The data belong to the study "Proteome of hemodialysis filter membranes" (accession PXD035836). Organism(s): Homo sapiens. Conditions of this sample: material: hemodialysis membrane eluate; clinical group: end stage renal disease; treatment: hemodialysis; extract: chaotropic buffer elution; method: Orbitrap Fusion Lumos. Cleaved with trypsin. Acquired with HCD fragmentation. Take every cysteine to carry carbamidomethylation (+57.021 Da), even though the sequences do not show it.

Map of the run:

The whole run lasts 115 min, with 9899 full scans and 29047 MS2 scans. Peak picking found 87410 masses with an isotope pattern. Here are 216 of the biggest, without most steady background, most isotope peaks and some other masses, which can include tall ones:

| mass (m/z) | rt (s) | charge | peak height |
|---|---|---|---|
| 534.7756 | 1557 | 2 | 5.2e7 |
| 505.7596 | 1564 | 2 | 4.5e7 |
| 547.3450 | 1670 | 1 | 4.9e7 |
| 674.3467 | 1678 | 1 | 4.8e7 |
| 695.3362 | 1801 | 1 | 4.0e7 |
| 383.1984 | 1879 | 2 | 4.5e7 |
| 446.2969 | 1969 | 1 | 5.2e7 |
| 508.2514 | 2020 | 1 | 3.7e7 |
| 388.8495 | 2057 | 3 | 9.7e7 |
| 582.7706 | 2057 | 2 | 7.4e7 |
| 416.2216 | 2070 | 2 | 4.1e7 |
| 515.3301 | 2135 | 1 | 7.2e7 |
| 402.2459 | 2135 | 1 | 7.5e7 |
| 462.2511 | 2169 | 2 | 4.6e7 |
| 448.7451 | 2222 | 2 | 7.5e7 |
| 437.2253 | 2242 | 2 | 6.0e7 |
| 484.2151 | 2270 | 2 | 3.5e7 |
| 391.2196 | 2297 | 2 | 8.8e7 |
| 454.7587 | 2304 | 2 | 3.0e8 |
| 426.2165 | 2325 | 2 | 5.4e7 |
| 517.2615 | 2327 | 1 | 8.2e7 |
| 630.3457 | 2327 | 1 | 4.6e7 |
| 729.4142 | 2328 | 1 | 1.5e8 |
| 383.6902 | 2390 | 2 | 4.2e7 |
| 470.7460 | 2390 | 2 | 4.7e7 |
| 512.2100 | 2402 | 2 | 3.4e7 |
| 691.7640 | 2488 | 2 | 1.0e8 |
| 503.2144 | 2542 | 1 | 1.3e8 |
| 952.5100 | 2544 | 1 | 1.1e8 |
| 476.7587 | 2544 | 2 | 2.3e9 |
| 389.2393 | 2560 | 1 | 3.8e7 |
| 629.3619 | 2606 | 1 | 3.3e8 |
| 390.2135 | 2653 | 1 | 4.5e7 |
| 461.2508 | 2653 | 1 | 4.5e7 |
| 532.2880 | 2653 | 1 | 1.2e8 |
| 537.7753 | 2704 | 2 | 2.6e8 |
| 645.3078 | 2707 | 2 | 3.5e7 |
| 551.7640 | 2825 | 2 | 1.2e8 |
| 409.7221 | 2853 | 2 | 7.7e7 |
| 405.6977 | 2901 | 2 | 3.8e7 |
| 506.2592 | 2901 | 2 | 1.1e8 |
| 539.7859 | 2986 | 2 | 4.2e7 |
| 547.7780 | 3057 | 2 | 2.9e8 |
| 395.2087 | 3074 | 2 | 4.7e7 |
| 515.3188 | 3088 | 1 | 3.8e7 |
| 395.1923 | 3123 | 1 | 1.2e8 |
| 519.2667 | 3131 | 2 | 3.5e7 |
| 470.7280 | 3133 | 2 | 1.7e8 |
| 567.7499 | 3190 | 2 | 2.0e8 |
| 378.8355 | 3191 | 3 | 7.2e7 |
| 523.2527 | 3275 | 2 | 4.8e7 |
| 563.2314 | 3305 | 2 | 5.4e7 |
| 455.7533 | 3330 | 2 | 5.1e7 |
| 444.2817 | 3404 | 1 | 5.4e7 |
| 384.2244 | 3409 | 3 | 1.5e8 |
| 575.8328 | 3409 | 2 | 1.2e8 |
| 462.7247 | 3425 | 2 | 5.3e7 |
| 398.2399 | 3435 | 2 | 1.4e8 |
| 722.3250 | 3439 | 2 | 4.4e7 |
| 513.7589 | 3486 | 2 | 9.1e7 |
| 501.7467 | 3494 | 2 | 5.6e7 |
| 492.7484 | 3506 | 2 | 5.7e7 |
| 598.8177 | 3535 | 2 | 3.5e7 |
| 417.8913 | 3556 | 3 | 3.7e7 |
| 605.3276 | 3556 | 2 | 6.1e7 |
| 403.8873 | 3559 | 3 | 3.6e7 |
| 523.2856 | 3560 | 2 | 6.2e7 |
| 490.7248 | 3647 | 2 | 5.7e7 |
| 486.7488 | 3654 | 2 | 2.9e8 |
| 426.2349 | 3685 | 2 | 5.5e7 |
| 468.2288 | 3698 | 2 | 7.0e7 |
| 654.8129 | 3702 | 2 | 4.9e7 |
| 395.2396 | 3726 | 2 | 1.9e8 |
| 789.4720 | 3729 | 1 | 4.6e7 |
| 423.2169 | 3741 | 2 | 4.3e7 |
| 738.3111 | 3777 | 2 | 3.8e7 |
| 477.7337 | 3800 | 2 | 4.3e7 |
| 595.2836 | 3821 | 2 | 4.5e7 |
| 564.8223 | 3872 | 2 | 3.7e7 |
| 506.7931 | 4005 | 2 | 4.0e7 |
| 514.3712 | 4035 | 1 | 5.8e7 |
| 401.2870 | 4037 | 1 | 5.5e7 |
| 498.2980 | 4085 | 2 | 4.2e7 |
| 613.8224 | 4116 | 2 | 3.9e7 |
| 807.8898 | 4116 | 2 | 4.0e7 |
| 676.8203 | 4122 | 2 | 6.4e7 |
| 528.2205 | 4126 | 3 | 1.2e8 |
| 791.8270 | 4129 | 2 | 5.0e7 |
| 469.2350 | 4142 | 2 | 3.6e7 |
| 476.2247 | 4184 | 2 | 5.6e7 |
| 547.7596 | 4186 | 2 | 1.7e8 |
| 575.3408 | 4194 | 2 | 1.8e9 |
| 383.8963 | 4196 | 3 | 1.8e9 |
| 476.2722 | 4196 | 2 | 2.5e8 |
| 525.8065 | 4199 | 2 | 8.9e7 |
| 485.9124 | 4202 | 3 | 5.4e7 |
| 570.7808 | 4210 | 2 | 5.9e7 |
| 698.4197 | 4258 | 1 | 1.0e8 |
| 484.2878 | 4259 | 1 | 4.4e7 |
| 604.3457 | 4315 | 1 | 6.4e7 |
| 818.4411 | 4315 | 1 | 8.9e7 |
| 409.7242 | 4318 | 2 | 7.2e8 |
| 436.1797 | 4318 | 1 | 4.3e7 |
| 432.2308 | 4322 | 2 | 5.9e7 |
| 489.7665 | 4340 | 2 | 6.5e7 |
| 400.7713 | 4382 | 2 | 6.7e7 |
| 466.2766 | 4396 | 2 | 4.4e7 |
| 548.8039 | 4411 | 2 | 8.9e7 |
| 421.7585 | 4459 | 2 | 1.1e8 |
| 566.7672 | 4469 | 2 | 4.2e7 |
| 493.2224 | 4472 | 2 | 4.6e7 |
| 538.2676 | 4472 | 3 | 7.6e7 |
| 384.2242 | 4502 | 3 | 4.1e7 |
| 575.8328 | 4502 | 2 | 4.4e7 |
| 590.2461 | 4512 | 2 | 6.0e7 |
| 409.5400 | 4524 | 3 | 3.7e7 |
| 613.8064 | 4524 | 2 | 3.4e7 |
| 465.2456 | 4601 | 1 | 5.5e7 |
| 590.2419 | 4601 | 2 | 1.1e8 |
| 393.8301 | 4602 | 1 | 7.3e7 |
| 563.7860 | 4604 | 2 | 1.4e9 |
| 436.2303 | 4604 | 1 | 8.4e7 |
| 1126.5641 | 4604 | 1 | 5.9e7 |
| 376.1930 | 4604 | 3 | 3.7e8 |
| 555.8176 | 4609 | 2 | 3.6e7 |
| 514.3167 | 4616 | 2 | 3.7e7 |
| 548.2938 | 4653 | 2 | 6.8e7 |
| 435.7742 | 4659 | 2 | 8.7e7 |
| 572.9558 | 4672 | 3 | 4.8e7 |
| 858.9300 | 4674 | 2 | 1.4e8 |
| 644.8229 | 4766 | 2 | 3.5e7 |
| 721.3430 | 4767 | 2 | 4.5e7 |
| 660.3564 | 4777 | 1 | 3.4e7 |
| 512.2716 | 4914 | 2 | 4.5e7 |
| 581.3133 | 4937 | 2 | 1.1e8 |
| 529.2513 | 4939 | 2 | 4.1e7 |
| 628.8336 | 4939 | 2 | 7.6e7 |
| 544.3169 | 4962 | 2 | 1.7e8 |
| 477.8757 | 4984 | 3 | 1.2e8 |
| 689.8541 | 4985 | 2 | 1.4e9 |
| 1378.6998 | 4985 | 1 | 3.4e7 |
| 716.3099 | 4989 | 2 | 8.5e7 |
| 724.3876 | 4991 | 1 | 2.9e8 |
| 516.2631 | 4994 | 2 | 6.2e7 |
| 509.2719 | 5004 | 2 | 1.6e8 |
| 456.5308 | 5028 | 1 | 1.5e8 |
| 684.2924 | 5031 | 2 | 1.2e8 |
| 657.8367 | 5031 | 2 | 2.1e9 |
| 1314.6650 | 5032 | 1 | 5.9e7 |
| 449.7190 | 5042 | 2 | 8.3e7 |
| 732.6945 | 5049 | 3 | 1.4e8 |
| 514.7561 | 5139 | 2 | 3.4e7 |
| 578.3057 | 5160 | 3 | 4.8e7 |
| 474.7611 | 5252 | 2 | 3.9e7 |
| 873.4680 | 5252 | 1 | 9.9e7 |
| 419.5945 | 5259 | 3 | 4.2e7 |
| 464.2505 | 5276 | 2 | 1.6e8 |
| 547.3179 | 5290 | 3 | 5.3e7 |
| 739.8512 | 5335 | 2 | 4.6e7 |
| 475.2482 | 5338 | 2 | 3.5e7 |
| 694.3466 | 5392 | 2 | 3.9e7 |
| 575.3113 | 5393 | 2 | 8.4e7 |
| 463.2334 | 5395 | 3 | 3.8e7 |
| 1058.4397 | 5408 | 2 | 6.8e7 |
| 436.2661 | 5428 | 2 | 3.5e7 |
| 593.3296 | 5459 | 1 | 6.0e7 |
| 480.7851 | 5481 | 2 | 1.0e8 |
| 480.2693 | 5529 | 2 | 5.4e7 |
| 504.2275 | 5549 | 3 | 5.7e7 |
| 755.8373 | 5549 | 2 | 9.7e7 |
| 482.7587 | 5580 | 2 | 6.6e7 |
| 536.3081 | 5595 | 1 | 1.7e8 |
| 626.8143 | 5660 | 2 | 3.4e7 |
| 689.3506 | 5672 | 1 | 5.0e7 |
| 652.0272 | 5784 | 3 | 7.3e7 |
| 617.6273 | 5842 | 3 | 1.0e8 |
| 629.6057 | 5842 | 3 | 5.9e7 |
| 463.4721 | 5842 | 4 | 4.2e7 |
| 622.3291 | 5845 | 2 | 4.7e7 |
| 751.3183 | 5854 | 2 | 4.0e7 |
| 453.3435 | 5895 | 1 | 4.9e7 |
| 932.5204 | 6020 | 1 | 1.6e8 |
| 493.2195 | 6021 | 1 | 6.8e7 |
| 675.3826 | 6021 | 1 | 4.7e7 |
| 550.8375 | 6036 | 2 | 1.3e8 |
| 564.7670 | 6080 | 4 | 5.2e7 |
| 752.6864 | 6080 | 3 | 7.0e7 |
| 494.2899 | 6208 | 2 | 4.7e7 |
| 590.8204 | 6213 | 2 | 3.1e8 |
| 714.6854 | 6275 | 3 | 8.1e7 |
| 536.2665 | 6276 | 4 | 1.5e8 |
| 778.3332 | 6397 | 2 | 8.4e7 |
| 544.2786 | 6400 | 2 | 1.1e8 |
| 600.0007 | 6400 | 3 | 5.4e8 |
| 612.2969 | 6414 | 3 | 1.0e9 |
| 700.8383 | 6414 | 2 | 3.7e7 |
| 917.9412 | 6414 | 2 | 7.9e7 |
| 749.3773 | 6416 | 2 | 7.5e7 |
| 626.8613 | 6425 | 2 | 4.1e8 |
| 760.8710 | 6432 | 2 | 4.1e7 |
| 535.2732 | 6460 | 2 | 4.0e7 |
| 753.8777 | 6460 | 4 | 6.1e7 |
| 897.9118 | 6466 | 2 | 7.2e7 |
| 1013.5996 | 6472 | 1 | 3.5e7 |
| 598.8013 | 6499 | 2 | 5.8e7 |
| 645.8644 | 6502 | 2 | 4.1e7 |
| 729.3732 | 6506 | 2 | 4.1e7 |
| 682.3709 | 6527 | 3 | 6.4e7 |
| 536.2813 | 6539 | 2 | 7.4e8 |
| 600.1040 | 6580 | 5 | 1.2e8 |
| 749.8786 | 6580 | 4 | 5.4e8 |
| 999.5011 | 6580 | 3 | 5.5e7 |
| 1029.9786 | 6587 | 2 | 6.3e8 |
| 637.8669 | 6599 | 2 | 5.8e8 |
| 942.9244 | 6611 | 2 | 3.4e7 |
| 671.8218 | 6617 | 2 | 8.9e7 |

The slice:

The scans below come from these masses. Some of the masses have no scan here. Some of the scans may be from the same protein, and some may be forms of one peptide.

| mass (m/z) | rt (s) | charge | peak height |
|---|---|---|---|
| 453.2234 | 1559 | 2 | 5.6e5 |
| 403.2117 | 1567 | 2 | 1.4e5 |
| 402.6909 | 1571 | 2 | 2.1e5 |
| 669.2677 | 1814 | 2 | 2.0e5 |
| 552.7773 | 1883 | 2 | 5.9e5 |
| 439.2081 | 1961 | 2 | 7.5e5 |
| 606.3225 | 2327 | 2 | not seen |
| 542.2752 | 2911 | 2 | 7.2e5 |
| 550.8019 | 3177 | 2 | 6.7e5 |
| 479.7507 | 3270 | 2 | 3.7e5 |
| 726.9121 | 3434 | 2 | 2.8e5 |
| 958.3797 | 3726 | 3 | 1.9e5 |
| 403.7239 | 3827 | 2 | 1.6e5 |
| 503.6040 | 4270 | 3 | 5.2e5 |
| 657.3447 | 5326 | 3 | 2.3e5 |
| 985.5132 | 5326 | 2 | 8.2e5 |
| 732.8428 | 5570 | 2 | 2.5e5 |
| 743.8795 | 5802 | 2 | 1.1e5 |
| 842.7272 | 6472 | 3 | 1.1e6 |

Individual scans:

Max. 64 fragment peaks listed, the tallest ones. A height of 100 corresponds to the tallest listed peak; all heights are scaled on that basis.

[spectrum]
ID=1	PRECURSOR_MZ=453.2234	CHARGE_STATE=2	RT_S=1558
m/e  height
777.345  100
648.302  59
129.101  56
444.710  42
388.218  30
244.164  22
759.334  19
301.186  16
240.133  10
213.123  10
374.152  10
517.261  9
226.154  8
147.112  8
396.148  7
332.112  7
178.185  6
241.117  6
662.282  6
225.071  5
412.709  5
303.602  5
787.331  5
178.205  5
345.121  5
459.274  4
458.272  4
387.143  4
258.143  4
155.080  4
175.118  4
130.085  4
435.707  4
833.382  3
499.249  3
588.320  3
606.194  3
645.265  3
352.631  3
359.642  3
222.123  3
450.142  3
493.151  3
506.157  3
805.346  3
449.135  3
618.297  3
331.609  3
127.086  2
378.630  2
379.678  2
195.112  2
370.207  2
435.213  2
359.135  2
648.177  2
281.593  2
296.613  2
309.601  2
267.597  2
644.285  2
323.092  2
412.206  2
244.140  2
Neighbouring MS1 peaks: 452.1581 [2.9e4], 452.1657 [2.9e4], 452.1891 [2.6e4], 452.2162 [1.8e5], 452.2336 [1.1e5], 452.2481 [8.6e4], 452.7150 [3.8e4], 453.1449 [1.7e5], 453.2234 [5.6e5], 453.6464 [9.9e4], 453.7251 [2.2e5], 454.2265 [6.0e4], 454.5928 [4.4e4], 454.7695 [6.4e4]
Peptide call: KEMESGPK
Confidence: secure
Protein: Hematopoietic lineage cell-specific protein (HCLS1, P14317)
Marked peaks:
127.086: int. GP-CO
129.101: y1-H2O
130.085: y1-NH3
147.112: y1
155.080: int. GP
226.154: y2-H2O
240.133: b2-H2O
241.117: b2-NH3
244.164: y2
258.143: b2
301.186: y3
370.207: y4-H2O
388.218: y4
444.710: precursor-NH3(2+)
499.249: y5-H2O
517.261: y5
648.302: y6
662.282: b6
759.334: b7
777.345: y7

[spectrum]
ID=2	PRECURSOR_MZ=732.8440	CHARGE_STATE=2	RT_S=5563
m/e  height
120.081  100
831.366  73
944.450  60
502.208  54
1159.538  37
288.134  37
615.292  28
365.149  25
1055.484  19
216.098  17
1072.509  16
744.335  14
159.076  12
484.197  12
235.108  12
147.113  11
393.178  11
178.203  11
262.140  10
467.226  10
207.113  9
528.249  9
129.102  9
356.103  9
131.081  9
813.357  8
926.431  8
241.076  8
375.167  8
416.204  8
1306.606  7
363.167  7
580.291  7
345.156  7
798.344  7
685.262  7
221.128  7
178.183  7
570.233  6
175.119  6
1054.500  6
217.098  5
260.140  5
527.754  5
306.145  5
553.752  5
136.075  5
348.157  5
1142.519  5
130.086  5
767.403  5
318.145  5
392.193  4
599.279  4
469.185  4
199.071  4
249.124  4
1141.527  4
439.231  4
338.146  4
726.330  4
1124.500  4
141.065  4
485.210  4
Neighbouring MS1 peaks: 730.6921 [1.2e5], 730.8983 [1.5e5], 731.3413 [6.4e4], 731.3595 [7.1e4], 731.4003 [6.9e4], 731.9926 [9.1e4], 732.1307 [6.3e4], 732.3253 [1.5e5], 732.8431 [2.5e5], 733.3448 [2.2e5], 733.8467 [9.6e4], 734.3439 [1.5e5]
Peptide call: no confident match

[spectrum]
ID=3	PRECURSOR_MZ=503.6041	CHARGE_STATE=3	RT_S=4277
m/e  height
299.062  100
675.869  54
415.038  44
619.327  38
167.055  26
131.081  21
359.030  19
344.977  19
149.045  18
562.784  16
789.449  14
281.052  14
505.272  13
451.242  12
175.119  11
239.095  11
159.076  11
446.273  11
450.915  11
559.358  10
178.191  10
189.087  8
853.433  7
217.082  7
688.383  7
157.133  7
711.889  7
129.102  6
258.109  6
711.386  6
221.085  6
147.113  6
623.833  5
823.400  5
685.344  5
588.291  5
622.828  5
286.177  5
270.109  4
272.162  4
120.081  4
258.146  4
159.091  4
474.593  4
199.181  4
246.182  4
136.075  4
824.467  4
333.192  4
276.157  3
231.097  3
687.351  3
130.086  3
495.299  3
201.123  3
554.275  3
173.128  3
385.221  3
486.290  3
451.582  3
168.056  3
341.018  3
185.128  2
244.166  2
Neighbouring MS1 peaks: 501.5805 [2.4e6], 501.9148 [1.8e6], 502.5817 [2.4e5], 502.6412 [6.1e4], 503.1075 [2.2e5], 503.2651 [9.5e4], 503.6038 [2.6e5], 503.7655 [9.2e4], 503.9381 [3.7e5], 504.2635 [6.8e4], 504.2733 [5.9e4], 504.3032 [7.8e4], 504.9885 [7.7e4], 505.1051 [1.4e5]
Peptide call: SALIDRPAPHFER
Confidence: secure
Protein: Protein 4.1 (EPB41, P11171)
Marked peaks:
120.081: immonium F
131.081: a2
159.076: b2
175.119: y1
244.166: a3
272.162: b3
385.221: int. IDR
450.915: y11(3+)
474.593: y12(3+)
505.272: y8(2+)
554.275: y9-NH3(2+)
562.784: y9(2+)
588.291: y4
619.327: y10(2+)
675.869: y11(2+)
685.344: y5
711.386: y12(2+)
711.889: y12(2+)+i
824.467: b8
853.433: y7

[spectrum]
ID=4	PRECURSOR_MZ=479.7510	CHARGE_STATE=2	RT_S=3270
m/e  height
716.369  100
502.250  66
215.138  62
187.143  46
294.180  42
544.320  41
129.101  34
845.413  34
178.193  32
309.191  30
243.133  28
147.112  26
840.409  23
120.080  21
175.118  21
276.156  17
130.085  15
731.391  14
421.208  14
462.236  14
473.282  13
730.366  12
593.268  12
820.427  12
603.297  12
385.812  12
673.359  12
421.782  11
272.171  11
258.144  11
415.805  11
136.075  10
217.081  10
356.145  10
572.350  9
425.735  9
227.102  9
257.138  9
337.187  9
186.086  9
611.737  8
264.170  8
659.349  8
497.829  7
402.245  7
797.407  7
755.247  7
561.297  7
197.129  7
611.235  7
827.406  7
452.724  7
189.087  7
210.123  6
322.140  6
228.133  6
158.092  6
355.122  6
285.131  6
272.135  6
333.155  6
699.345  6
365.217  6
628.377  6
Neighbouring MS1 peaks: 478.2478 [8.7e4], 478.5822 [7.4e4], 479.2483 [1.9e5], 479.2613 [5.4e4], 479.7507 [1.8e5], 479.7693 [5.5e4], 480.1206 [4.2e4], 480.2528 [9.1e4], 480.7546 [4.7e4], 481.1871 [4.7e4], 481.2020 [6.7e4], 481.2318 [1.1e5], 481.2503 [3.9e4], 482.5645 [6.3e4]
Peptide call: LEGDAALNR
Confidence: secure
Protein: Protein SGT1 homolog (SUGT1, Q9Y2Z0)
Marked peaks:
158.092: y1-NH3
175.118: y1
215.138: a2
243.133: b2
272.135: y2-NH3
402.245: y3
473.282: y4
544.320: y5
659.349: y6
699.345: y7-NH3
716.369: y7
827.406: y8-H2O
845.413: y8

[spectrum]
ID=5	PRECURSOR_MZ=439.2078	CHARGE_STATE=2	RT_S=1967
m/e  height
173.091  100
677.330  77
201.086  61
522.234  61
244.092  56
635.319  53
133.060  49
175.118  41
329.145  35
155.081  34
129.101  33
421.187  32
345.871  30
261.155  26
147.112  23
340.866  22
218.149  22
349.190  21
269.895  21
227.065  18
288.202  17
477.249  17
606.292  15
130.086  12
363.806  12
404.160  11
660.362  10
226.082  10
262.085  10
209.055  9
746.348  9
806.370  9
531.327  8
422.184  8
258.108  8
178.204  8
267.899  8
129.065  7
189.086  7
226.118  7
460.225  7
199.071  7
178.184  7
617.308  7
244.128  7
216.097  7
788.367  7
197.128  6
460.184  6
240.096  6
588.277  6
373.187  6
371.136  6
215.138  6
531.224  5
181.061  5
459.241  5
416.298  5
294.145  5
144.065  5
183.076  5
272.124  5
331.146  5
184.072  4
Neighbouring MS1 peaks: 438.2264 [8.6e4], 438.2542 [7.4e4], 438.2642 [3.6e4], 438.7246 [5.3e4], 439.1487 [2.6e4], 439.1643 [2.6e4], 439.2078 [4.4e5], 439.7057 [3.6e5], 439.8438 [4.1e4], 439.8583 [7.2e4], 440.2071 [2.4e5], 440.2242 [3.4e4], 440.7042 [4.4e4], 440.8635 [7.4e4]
Peptide call: AEAEQMAK
Confidence: secure
Protein: Flotillin-1 (FLOT1, O75955)
Marked peaks:
129.101: y1-H2O
130.086: y1-NH3
147.112: y1
173.091: a2
183.076: b2-H2O
201.086: b2
218.149: y2
244.128: a3
272.124: b3
329.145: int. AEQ
349.190: y3
459.241: y4-H2O
460.184: int. AEQM
460.225: y4-NH3
477.249: y4
588.277: y5-H2O
606.292: y5
677.330: y6
788.367: y7-H2O
806.370: y7

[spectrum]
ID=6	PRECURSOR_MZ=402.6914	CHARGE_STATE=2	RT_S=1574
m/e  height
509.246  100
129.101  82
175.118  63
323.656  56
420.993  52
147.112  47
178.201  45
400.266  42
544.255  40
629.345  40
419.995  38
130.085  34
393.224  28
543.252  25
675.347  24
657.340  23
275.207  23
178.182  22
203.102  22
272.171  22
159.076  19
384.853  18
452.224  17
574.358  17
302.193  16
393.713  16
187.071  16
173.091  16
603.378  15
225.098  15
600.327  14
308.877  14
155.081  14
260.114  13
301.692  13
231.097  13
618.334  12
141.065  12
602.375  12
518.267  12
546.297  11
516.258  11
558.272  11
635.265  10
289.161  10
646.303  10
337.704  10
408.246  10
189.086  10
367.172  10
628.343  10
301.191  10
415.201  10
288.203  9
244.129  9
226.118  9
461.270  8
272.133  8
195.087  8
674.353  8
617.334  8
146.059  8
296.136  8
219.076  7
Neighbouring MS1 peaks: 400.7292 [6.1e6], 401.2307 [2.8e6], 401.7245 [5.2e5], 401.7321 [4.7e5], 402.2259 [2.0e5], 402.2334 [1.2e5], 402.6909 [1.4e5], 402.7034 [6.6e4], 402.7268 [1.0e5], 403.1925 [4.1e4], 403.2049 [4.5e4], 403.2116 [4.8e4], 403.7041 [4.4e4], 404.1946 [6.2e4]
Peptide call: ASHGYGGR
Confidence: secure
Protein: Hematopoietic lineage cell-specific protein (HCLS1, P14317)
Marked peaks:
141.065: b2-H2O
159.076: b2
175.118: y1
272.133: y3-NH3
289.161: y3
296.136: b3
323.656: y6(2+)
367.172: y7(2+)
452.224: y4
509.246: y5
646.303: y6

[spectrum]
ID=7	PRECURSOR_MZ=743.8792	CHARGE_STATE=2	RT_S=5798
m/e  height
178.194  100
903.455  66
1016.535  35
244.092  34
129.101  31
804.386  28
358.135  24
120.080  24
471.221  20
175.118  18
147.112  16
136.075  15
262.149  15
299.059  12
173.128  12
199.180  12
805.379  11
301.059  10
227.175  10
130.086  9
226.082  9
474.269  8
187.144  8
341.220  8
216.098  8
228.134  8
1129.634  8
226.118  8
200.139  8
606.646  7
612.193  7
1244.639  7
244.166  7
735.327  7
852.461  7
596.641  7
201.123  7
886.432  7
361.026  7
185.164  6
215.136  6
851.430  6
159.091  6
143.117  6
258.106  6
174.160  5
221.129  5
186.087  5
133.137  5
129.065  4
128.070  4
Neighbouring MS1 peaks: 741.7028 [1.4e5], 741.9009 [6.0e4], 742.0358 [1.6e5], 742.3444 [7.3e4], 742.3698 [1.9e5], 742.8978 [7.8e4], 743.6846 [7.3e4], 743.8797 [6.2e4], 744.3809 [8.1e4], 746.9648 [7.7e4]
Peptide call: NENLIVNTDELGR
Confidence: secure
Protein: T-complex protein 1 subunit alpha (TCP1, P17987)
Marked peaks:
175.118: y1
216.098: a2
226.082: b2-H2O
244.092: b2
341.220: int. NLI
358.135: b3
471.221: b4
474.269: y4
804.386: y7
886.432: y8-NH3
903.455: y8
1016.535: y9
1129.634: y10

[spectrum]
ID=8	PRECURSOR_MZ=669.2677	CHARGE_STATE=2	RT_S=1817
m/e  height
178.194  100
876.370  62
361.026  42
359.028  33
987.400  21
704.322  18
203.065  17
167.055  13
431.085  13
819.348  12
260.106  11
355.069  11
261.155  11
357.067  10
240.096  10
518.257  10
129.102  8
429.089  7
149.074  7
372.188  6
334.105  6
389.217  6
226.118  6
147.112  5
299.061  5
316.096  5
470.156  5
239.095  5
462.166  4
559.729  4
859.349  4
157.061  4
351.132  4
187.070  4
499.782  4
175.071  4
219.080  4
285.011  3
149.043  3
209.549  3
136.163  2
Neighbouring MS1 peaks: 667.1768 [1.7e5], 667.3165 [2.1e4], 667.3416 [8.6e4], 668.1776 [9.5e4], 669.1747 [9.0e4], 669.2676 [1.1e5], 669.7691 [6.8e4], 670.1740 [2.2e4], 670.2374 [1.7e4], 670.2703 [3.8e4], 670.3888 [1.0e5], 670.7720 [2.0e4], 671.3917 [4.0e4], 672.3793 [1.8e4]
Peptide call: SDMQGDGEEQNK
Confidence: secure
Protein: 14-3-3 protein epsilon (YWHAE, P62258)
Marked peaks:
129.102: y1-H2O
147.112: y1
175.071: a2
203.065: b2
261.155: y2
316.096: b3-H2O
334.105: b3
372.188: y3-NH3
389.217: y3
462.166: b4
518.257: y4
559.729: y10-NH3(2+)
704.322: y6
819.348: y7
859.349: y8-NH3
876.370: y8
987.400: y9-NH3

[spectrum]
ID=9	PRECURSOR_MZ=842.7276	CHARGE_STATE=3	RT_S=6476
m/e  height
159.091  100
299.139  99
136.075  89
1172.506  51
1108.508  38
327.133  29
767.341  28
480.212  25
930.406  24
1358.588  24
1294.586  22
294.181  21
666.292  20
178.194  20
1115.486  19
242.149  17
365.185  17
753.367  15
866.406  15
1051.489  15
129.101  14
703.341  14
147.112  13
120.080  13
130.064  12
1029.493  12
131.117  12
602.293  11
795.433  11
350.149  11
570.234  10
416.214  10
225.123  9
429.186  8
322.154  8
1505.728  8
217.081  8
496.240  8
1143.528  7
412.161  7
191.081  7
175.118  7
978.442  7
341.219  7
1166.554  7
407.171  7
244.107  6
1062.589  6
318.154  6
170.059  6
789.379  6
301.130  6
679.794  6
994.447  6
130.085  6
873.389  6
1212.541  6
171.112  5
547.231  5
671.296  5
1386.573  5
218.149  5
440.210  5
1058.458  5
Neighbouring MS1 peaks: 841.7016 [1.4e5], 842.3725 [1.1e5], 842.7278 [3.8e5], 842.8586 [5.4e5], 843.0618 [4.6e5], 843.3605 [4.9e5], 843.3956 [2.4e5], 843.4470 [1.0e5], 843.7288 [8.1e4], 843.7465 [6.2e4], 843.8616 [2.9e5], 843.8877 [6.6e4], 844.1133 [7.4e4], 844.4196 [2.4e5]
Peptide call: IQSELGDYDPELHGVDYVSDFK
Confidence: probable
Protein: Protein 4.1 (EPB41, P11171)
Marked peaks:
120.080: immonium F
129.101: y1-H2O
130.085: y1-NH3
136.075: immonium Y
147.112: y1
225.123: b2-NH3
242.149: b2
294.181: y2
440.210: b4-H2O
496.240: y4
753.367: y13(2+)
873.389: y7
978.442: y17(2+)
1029.493: y9
1166.554: y10
1505.728: y13

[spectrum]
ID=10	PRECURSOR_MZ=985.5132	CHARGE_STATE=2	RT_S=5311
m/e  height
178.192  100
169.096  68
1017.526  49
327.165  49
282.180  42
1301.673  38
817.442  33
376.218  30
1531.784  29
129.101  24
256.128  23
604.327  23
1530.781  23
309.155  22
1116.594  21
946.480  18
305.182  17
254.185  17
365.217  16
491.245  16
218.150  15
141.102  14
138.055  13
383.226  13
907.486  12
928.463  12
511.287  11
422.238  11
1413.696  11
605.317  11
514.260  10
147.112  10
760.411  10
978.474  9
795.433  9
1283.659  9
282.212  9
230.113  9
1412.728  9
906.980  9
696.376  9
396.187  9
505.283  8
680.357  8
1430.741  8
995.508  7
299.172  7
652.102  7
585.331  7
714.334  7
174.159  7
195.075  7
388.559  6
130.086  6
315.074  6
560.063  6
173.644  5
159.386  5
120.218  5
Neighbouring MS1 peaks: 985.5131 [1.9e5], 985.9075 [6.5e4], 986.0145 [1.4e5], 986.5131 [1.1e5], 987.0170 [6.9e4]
Peptide call: SAPAITQGQVAEGGVLDASAK
Confidence: secure
Protein: Protein 4.1 (EPB41, P11171)
Marked peaks:
129.101: y1-H2O
130.086: y1-NH3
141.102: int. AP-CO
147.112: y1
169.096: int. AP
218.150: y2
230.113: int. TQ
256.128: b3
282.180: int. PAI
299.172: a4
305.182: y3
309.155: b4-H2O
327.165: b4
376.218: y4
383.226: int. PAIT
422.238: b5-H2O
491.245: y5
511.287: int. PAITQ
604.327: y6
760.411: y8
817.442: y9
928.463: y10-H2O
946.480: y10
1017.526: y11
1116.594: y12
1283.659: y14-H2O
1301.673: y14
1530.781: y16
1531.784: y16+i

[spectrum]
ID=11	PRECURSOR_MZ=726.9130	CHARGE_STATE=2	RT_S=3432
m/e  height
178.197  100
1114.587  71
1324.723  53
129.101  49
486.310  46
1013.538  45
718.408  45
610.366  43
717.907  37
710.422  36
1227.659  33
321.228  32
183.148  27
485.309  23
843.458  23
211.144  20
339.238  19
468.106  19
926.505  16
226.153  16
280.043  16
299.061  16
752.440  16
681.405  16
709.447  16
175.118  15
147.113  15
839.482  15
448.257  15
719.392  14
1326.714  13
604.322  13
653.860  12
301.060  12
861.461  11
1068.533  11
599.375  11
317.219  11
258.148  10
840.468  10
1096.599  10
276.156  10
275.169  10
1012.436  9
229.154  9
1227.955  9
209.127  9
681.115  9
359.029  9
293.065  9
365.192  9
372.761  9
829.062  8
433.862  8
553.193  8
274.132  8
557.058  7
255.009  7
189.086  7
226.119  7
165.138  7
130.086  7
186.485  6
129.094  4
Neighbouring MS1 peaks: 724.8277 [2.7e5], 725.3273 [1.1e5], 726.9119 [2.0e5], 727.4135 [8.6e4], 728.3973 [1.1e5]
Peptide call: KPLTSSSAAPQRPI
Confidence: secure
Protein: Microtubule-associated protein RP/EB family member 1 (MAPRE1, Q15691)
Marked peaks:
189.086: int. TS
209.127: b2-NH3
211.144: y2-H2O
226.119: int. PQ
226.153: b2
229.154: y2
321.228: b3-H2O
339.238: b3
604.322: b12-NH3(2+)
610.366: y5
653.860: y13-H2O(2+)
681.405: y6
717.907: precursor-H2O(2+)
718.408: precursor-NH3(2+)
752.440: y7
839.482: y8
843.458: b9
926.505: y9
1013.538: y10
1114.587: y11
1227.659: y12
1324.723: y13

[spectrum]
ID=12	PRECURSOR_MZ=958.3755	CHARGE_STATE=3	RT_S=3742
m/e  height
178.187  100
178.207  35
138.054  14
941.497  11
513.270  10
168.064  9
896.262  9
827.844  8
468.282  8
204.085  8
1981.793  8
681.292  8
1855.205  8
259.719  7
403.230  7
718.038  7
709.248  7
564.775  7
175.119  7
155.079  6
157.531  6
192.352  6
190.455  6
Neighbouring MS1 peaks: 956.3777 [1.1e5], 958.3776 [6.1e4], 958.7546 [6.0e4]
Peptide call: unassigned

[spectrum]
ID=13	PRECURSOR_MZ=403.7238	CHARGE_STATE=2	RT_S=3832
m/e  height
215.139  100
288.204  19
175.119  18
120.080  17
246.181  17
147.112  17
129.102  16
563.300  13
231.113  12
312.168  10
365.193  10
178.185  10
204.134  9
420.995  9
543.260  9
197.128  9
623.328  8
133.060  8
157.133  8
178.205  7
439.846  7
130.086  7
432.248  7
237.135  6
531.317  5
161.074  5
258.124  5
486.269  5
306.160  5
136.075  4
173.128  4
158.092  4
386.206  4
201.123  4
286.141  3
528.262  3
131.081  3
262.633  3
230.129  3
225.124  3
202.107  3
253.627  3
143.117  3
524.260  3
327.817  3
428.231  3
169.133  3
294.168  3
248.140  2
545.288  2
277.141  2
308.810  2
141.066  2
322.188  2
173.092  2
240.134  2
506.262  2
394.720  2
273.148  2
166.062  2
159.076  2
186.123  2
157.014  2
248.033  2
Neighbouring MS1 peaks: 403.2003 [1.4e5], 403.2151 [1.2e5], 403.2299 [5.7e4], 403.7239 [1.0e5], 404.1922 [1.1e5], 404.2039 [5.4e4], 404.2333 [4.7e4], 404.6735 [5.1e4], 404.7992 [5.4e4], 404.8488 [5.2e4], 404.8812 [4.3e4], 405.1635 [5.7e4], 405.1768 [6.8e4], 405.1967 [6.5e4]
Peptide call: QFVADVK
Confidence: favoured
Protein: Protein SGT1 homolog (SUGT1, Q9Y2Z0), if the peptide is right
Marked peaks:
120.080: immonium F
129.102: y1-H2O
130.086: y1-NH3
147.112: y1
246.181: y2
248.140: a2
258.124: b2-H2O
394.720: precursor-H2O(2+)
428.231: b4-H2O
432.248: y4
531.317: y5
543.260: b5-H2O

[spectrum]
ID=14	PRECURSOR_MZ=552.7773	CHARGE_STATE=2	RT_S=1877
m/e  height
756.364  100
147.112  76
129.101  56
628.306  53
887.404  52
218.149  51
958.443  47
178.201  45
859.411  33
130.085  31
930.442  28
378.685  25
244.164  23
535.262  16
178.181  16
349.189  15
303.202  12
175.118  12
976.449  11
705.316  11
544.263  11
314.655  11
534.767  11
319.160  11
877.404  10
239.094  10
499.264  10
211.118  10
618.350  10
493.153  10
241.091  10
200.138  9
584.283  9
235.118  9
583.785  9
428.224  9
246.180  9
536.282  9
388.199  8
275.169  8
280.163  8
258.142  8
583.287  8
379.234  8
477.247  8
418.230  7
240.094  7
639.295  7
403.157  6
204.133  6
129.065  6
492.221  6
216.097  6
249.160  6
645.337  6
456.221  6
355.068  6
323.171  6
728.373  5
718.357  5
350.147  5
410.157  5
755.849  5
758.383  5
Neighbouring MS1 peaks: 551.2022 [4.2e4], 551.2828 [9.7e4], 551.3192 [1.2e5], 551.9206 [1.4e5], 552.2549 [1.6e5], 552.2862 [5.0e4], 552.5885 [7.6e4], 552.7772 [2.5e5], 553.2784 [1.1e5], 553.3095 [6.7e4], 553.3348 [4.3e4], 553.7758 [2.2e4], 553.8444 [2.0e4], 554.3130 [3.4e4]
Compared with scan 5, the neutral mass is about 227.14 Da heavier. The peaks in common include scan 5's y1, y2, y3 and y4. Shifted by that mass: that scan's b2 to 428.224 (b4 here), b3 to 499.264 (b5 here).
Peptide call: ARAEAEQMAK
Confidence: secure
Protein: Flotillin-1 (FLOT1, O75955)
Marked peaks:
129.101: y1-H2O
130.085: y1-NH3
147.112: y1
200.138: y2-H2O
211.118: b2-NH3
218.149: y2
314.655: b6(2+)
349.189: y3
378.685: b7(2+)
428.224: b4
477.247: y4
499.264: b5
544.263: precursor-NH3(2+)
628.306: b6
756.364: b7
859.411: a8
877.404: y8
887.404: b8
930.442: a9
958.443: b9

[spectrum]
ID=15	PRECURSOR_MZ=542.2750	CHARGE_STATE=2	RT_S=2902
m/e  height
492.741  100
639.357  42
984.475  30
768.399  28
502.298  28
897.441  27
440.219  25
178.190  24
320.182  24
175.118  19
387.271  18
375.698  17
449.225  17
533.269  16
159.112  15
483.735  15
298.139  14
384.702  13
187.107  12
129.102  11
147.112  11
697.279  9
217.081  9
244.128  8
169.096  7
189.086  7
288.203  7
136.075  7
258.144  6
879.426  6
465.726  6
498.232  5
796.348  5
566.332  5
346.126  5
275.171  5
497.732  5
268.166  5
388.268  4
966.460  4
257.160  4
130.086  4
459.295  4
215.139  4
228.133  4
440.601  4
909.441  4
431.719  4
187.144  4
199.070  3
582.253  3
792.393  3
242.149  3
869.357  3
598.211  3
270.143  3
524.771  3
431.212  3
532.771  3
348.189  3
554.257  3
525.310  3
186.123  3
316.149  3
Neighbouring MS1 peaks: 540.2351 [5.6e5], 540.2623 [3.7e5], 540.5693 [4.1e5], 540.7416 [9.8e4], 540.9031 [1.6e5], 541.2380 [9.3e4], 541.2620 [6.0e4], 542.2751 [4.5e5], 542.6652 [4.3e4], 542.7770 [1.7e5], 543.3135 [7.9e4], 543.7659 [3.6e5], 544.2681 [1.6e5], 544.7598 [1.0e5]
Peptide call: VSEEHDVLR
Confidence: secure
Protein: Hematopoietic lineage cell-specific protein (HCLS1, P14317)
Marked peaks:
159.112: a2
169.096: b2-H2O
175.118: y1
187.107: b2
189.086: int. SE-CO
199.070: int. SE-H2O
217.081: int. SE
288.203: y2
298.139: b3-H2O
316.149: b3
320.182: y5(2+)
346.126: int. SEE
375.698: y6-H2O(2+)
384.702: y6(2+)
387.271: y3
440.219: y7-H2O(2+)
449.225: y7(2+)
483.735: y8-H2O(2+)
492.741: y8(2+)
502.298: y4
533.269: precursor-H2O(2+)
554.257: a5
582.253: b5
639.357: y5
697.279: b6
768.399: y6
796.348: b7
879.426: y7-H2O
897.441: y7
966.460: y8-H2O
984.475: y8

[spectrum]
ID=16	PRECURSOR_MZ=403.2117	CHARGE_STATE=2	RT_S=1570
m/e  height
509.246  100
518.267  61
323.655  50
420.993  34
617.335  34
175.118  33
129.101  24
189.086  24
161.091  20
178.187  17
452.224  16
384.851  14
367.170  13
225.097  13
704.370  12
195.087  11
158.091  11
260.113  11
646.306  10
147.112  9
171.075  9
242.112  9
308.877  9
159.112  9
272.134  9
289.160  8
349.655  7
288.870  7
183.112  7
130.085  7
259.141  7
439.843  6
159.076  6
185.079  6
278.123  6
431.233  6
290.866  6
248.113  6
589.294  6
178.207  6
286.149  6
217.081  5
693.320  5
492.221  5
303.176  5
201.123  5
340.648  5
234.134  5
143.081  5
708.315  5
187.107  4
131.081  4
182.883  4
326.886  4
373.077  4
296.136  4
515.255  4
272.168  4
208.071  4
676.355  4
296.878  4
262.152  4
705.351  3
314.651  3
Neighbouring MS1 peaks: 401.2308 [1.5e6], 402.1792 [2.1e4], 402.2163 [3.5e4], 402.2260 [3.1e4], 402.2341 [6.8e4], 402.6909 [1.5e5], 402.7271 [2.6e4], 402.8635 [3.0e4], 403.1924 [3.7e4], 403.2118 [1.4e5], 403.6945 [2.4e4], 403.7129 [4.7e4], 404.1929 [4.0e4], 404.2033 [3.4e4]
Peptide call: TSVSQQR
Confidence: secure
Protein: Lysyl oxidase homolog 1 (LOXL1, Q08397)
Marked peaks:
158.091: y1-NH3
161.091: a2
171.075: b2-H2O
175.118: y1
189.086: b2
286.149: y2-NH3
303.176: y2
431.233: y3
518.267: y4
617.335: y5
704.370: y6

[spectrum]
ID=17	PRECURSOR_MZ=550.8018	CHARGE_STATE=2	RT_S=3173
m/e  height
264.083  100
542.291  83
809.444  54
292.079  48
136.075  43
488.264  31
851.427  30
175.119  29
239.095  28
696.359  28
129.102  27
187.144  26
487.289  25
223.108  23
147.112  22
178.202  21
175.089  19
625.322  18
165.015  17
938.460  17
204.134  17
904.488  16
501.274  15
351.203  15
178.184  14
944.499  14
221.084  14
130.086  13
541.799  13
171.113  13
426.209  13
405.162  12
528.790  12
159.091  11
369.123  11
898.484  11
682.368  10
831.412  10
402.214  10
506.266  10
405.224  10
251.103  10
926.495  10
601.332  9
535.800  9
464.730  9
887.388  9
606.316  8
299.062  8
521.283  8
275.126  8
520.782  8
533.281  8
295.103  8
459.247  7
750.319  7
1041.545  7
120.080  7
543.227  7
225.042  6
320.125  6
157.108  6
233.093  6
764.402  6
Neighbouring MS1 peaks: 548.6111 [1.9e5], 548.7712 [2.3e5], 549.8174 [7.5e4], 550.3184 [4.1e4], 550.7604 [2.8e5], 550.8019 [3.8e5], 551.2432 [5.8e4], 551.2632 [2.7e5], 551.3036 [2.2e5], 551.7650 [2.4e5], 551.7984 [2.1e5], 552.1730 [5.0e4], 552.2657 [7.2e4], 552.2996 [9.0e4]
Peptide call: RLSTHSPFR
Confidence: secure
Protein: Protein 4.1 (EPB41, P11171)
Marked peaks:
120.080: immonium F
157.108: y1-H2O
175.119: y1
402.214: y3-NH3
488.264: y4-H2O
506.266: y4
541.799: precursor-H2O(2+)
542.291: precursor-NH3(2+)
625.322: y5-H2O
682.368: b6
831.412: y7
926.495: b8
944.499: y8

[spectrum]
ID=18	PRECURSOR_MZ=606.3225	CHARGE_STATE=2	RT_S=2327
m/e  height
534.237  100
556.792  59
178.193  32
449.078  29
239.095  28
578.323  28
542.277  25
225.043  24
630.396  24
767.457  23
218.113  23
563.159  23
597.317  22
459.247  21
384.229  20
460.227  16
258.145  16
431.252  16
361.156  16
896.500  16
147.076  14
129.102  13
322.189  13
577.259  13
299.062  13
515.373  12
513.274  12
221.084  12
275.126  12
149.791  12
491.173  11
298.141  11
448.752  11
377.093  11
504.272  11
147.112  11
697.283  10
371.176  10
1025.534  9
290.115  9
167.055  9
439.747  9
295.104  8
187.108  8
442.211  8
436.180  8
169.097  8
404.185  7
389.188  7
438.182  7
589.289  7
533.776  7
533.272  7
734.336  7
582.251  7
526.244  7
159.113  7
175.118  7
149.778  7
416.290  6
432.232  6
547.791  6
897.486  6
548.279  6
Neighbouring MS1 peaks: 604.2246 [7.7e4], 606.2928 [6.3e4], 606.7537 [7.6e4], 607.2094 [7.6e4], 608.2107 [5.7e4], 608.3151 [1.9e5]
Compared with scan 15, the neutral mass is about 128.10 Da heavier. Recurring here: scan 15's b2, b5 and b6. Shifted by that mass, divided by the ion's charge: that scan's y3 to 515.373 (y4 here), y4 to 630.396 (y5 here), y5 to 767.457 (y6 here), y5(2+) to 384.229 (y6(2+) here), y6 to 896.500 (y7 here).
Peptide call: VSEEHDVLRK
Confidence: secure
Protein: Hematopoietic lineage cell-specific protein (HCLS1, P14317)
Marked peaks:
129.102: y1-H2O
147.112: y1
159.113: a2
169.097: b2-H2O
187.108: b2
298.141: b3-H2O
384.229: y6(2+)
439.747: y7-H2O(2+)
448.752: y7(2+)
504.272: y8-H2O(2+)
513.274: y8(2+)
515.373: y4
533.272: b9(2+)
533.776: b9(2+)+i
547.791: y9-H2O(2+)
548.279: y9-NH3(2+)
556.792: y9(2+)
582.251: b5
597.317: precursor-H2O(2+)
630.396: y5
697.283: b6
767.457: y6
896.500: y7
1025.534: y8

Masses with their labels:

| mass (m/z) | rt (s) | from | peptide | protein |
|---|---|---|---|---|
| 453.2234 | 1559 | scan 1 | KEMESGPK | HCLS1 |
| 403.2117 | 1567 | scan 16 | TSVSQQR | LOXL1 |
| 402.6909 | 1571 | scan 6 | ASHGYGGR | HCLS1 |
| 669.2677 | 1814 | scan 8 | SDMQGDGEEQNK | YWHAE |
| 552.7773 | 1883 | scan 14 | ARAEAEQMAK | FLOT1 |
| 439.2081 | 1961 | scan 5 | AEAEQMAK | FLOT1 |
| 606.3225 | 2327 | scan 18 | VSEEHDVLRK | HCLS1 |
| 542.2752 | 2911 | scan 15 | VSEEHDVLR | HCLS1 |
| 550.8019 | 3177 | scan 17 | RLSTHSPFR | EPB41 |
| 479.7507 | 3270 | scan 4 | LEGDAALNR | SUGT1 |
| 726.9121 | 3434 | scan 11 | KPLTSSSAAPQRPI | MAPRE1 |
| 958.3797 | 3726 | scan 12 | no label | - |
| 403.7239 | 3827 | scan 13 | QFVADVK (uncertain) | SUGT1, if the peptide is right |
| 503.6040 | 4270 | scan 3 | SALIDRPAPHFER | EPB41 |
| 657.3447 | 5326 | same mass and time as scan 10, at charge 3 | SAPAITQGQVAEGGVLDASAK | EPB41 |
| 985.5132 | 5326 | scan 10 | SAPAITQGQVAEGGVLDASAK | EPB41 |
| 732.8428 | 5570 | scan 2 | no label | - |
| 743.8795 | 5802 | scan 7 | NENLIVNTDELGR | TCP1 |
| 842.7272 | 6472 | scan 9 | IQSELGDYDPELHGVDYVSDFK | EPB41 |

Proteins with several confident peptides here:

- Scans 1, 6, 15 and 18: 4 peptides of Hematopoietic lineage cell-specific protein (HCLS1, P14317). These scans cover residues 61-86 of its 486 residues.
- Scans 3, 9, 10 and 17: 4 peptides of Protein 4.1 (EPB41, P11171). These scans cover residues 333-354, 521-533, 560-580 and 707-715 of its 864 residues.
- Scans 5 and 14: 2 peptides of Flotillin-1 (FLOT1, O75955). These scans cover residues 331-340 of its 427 residues.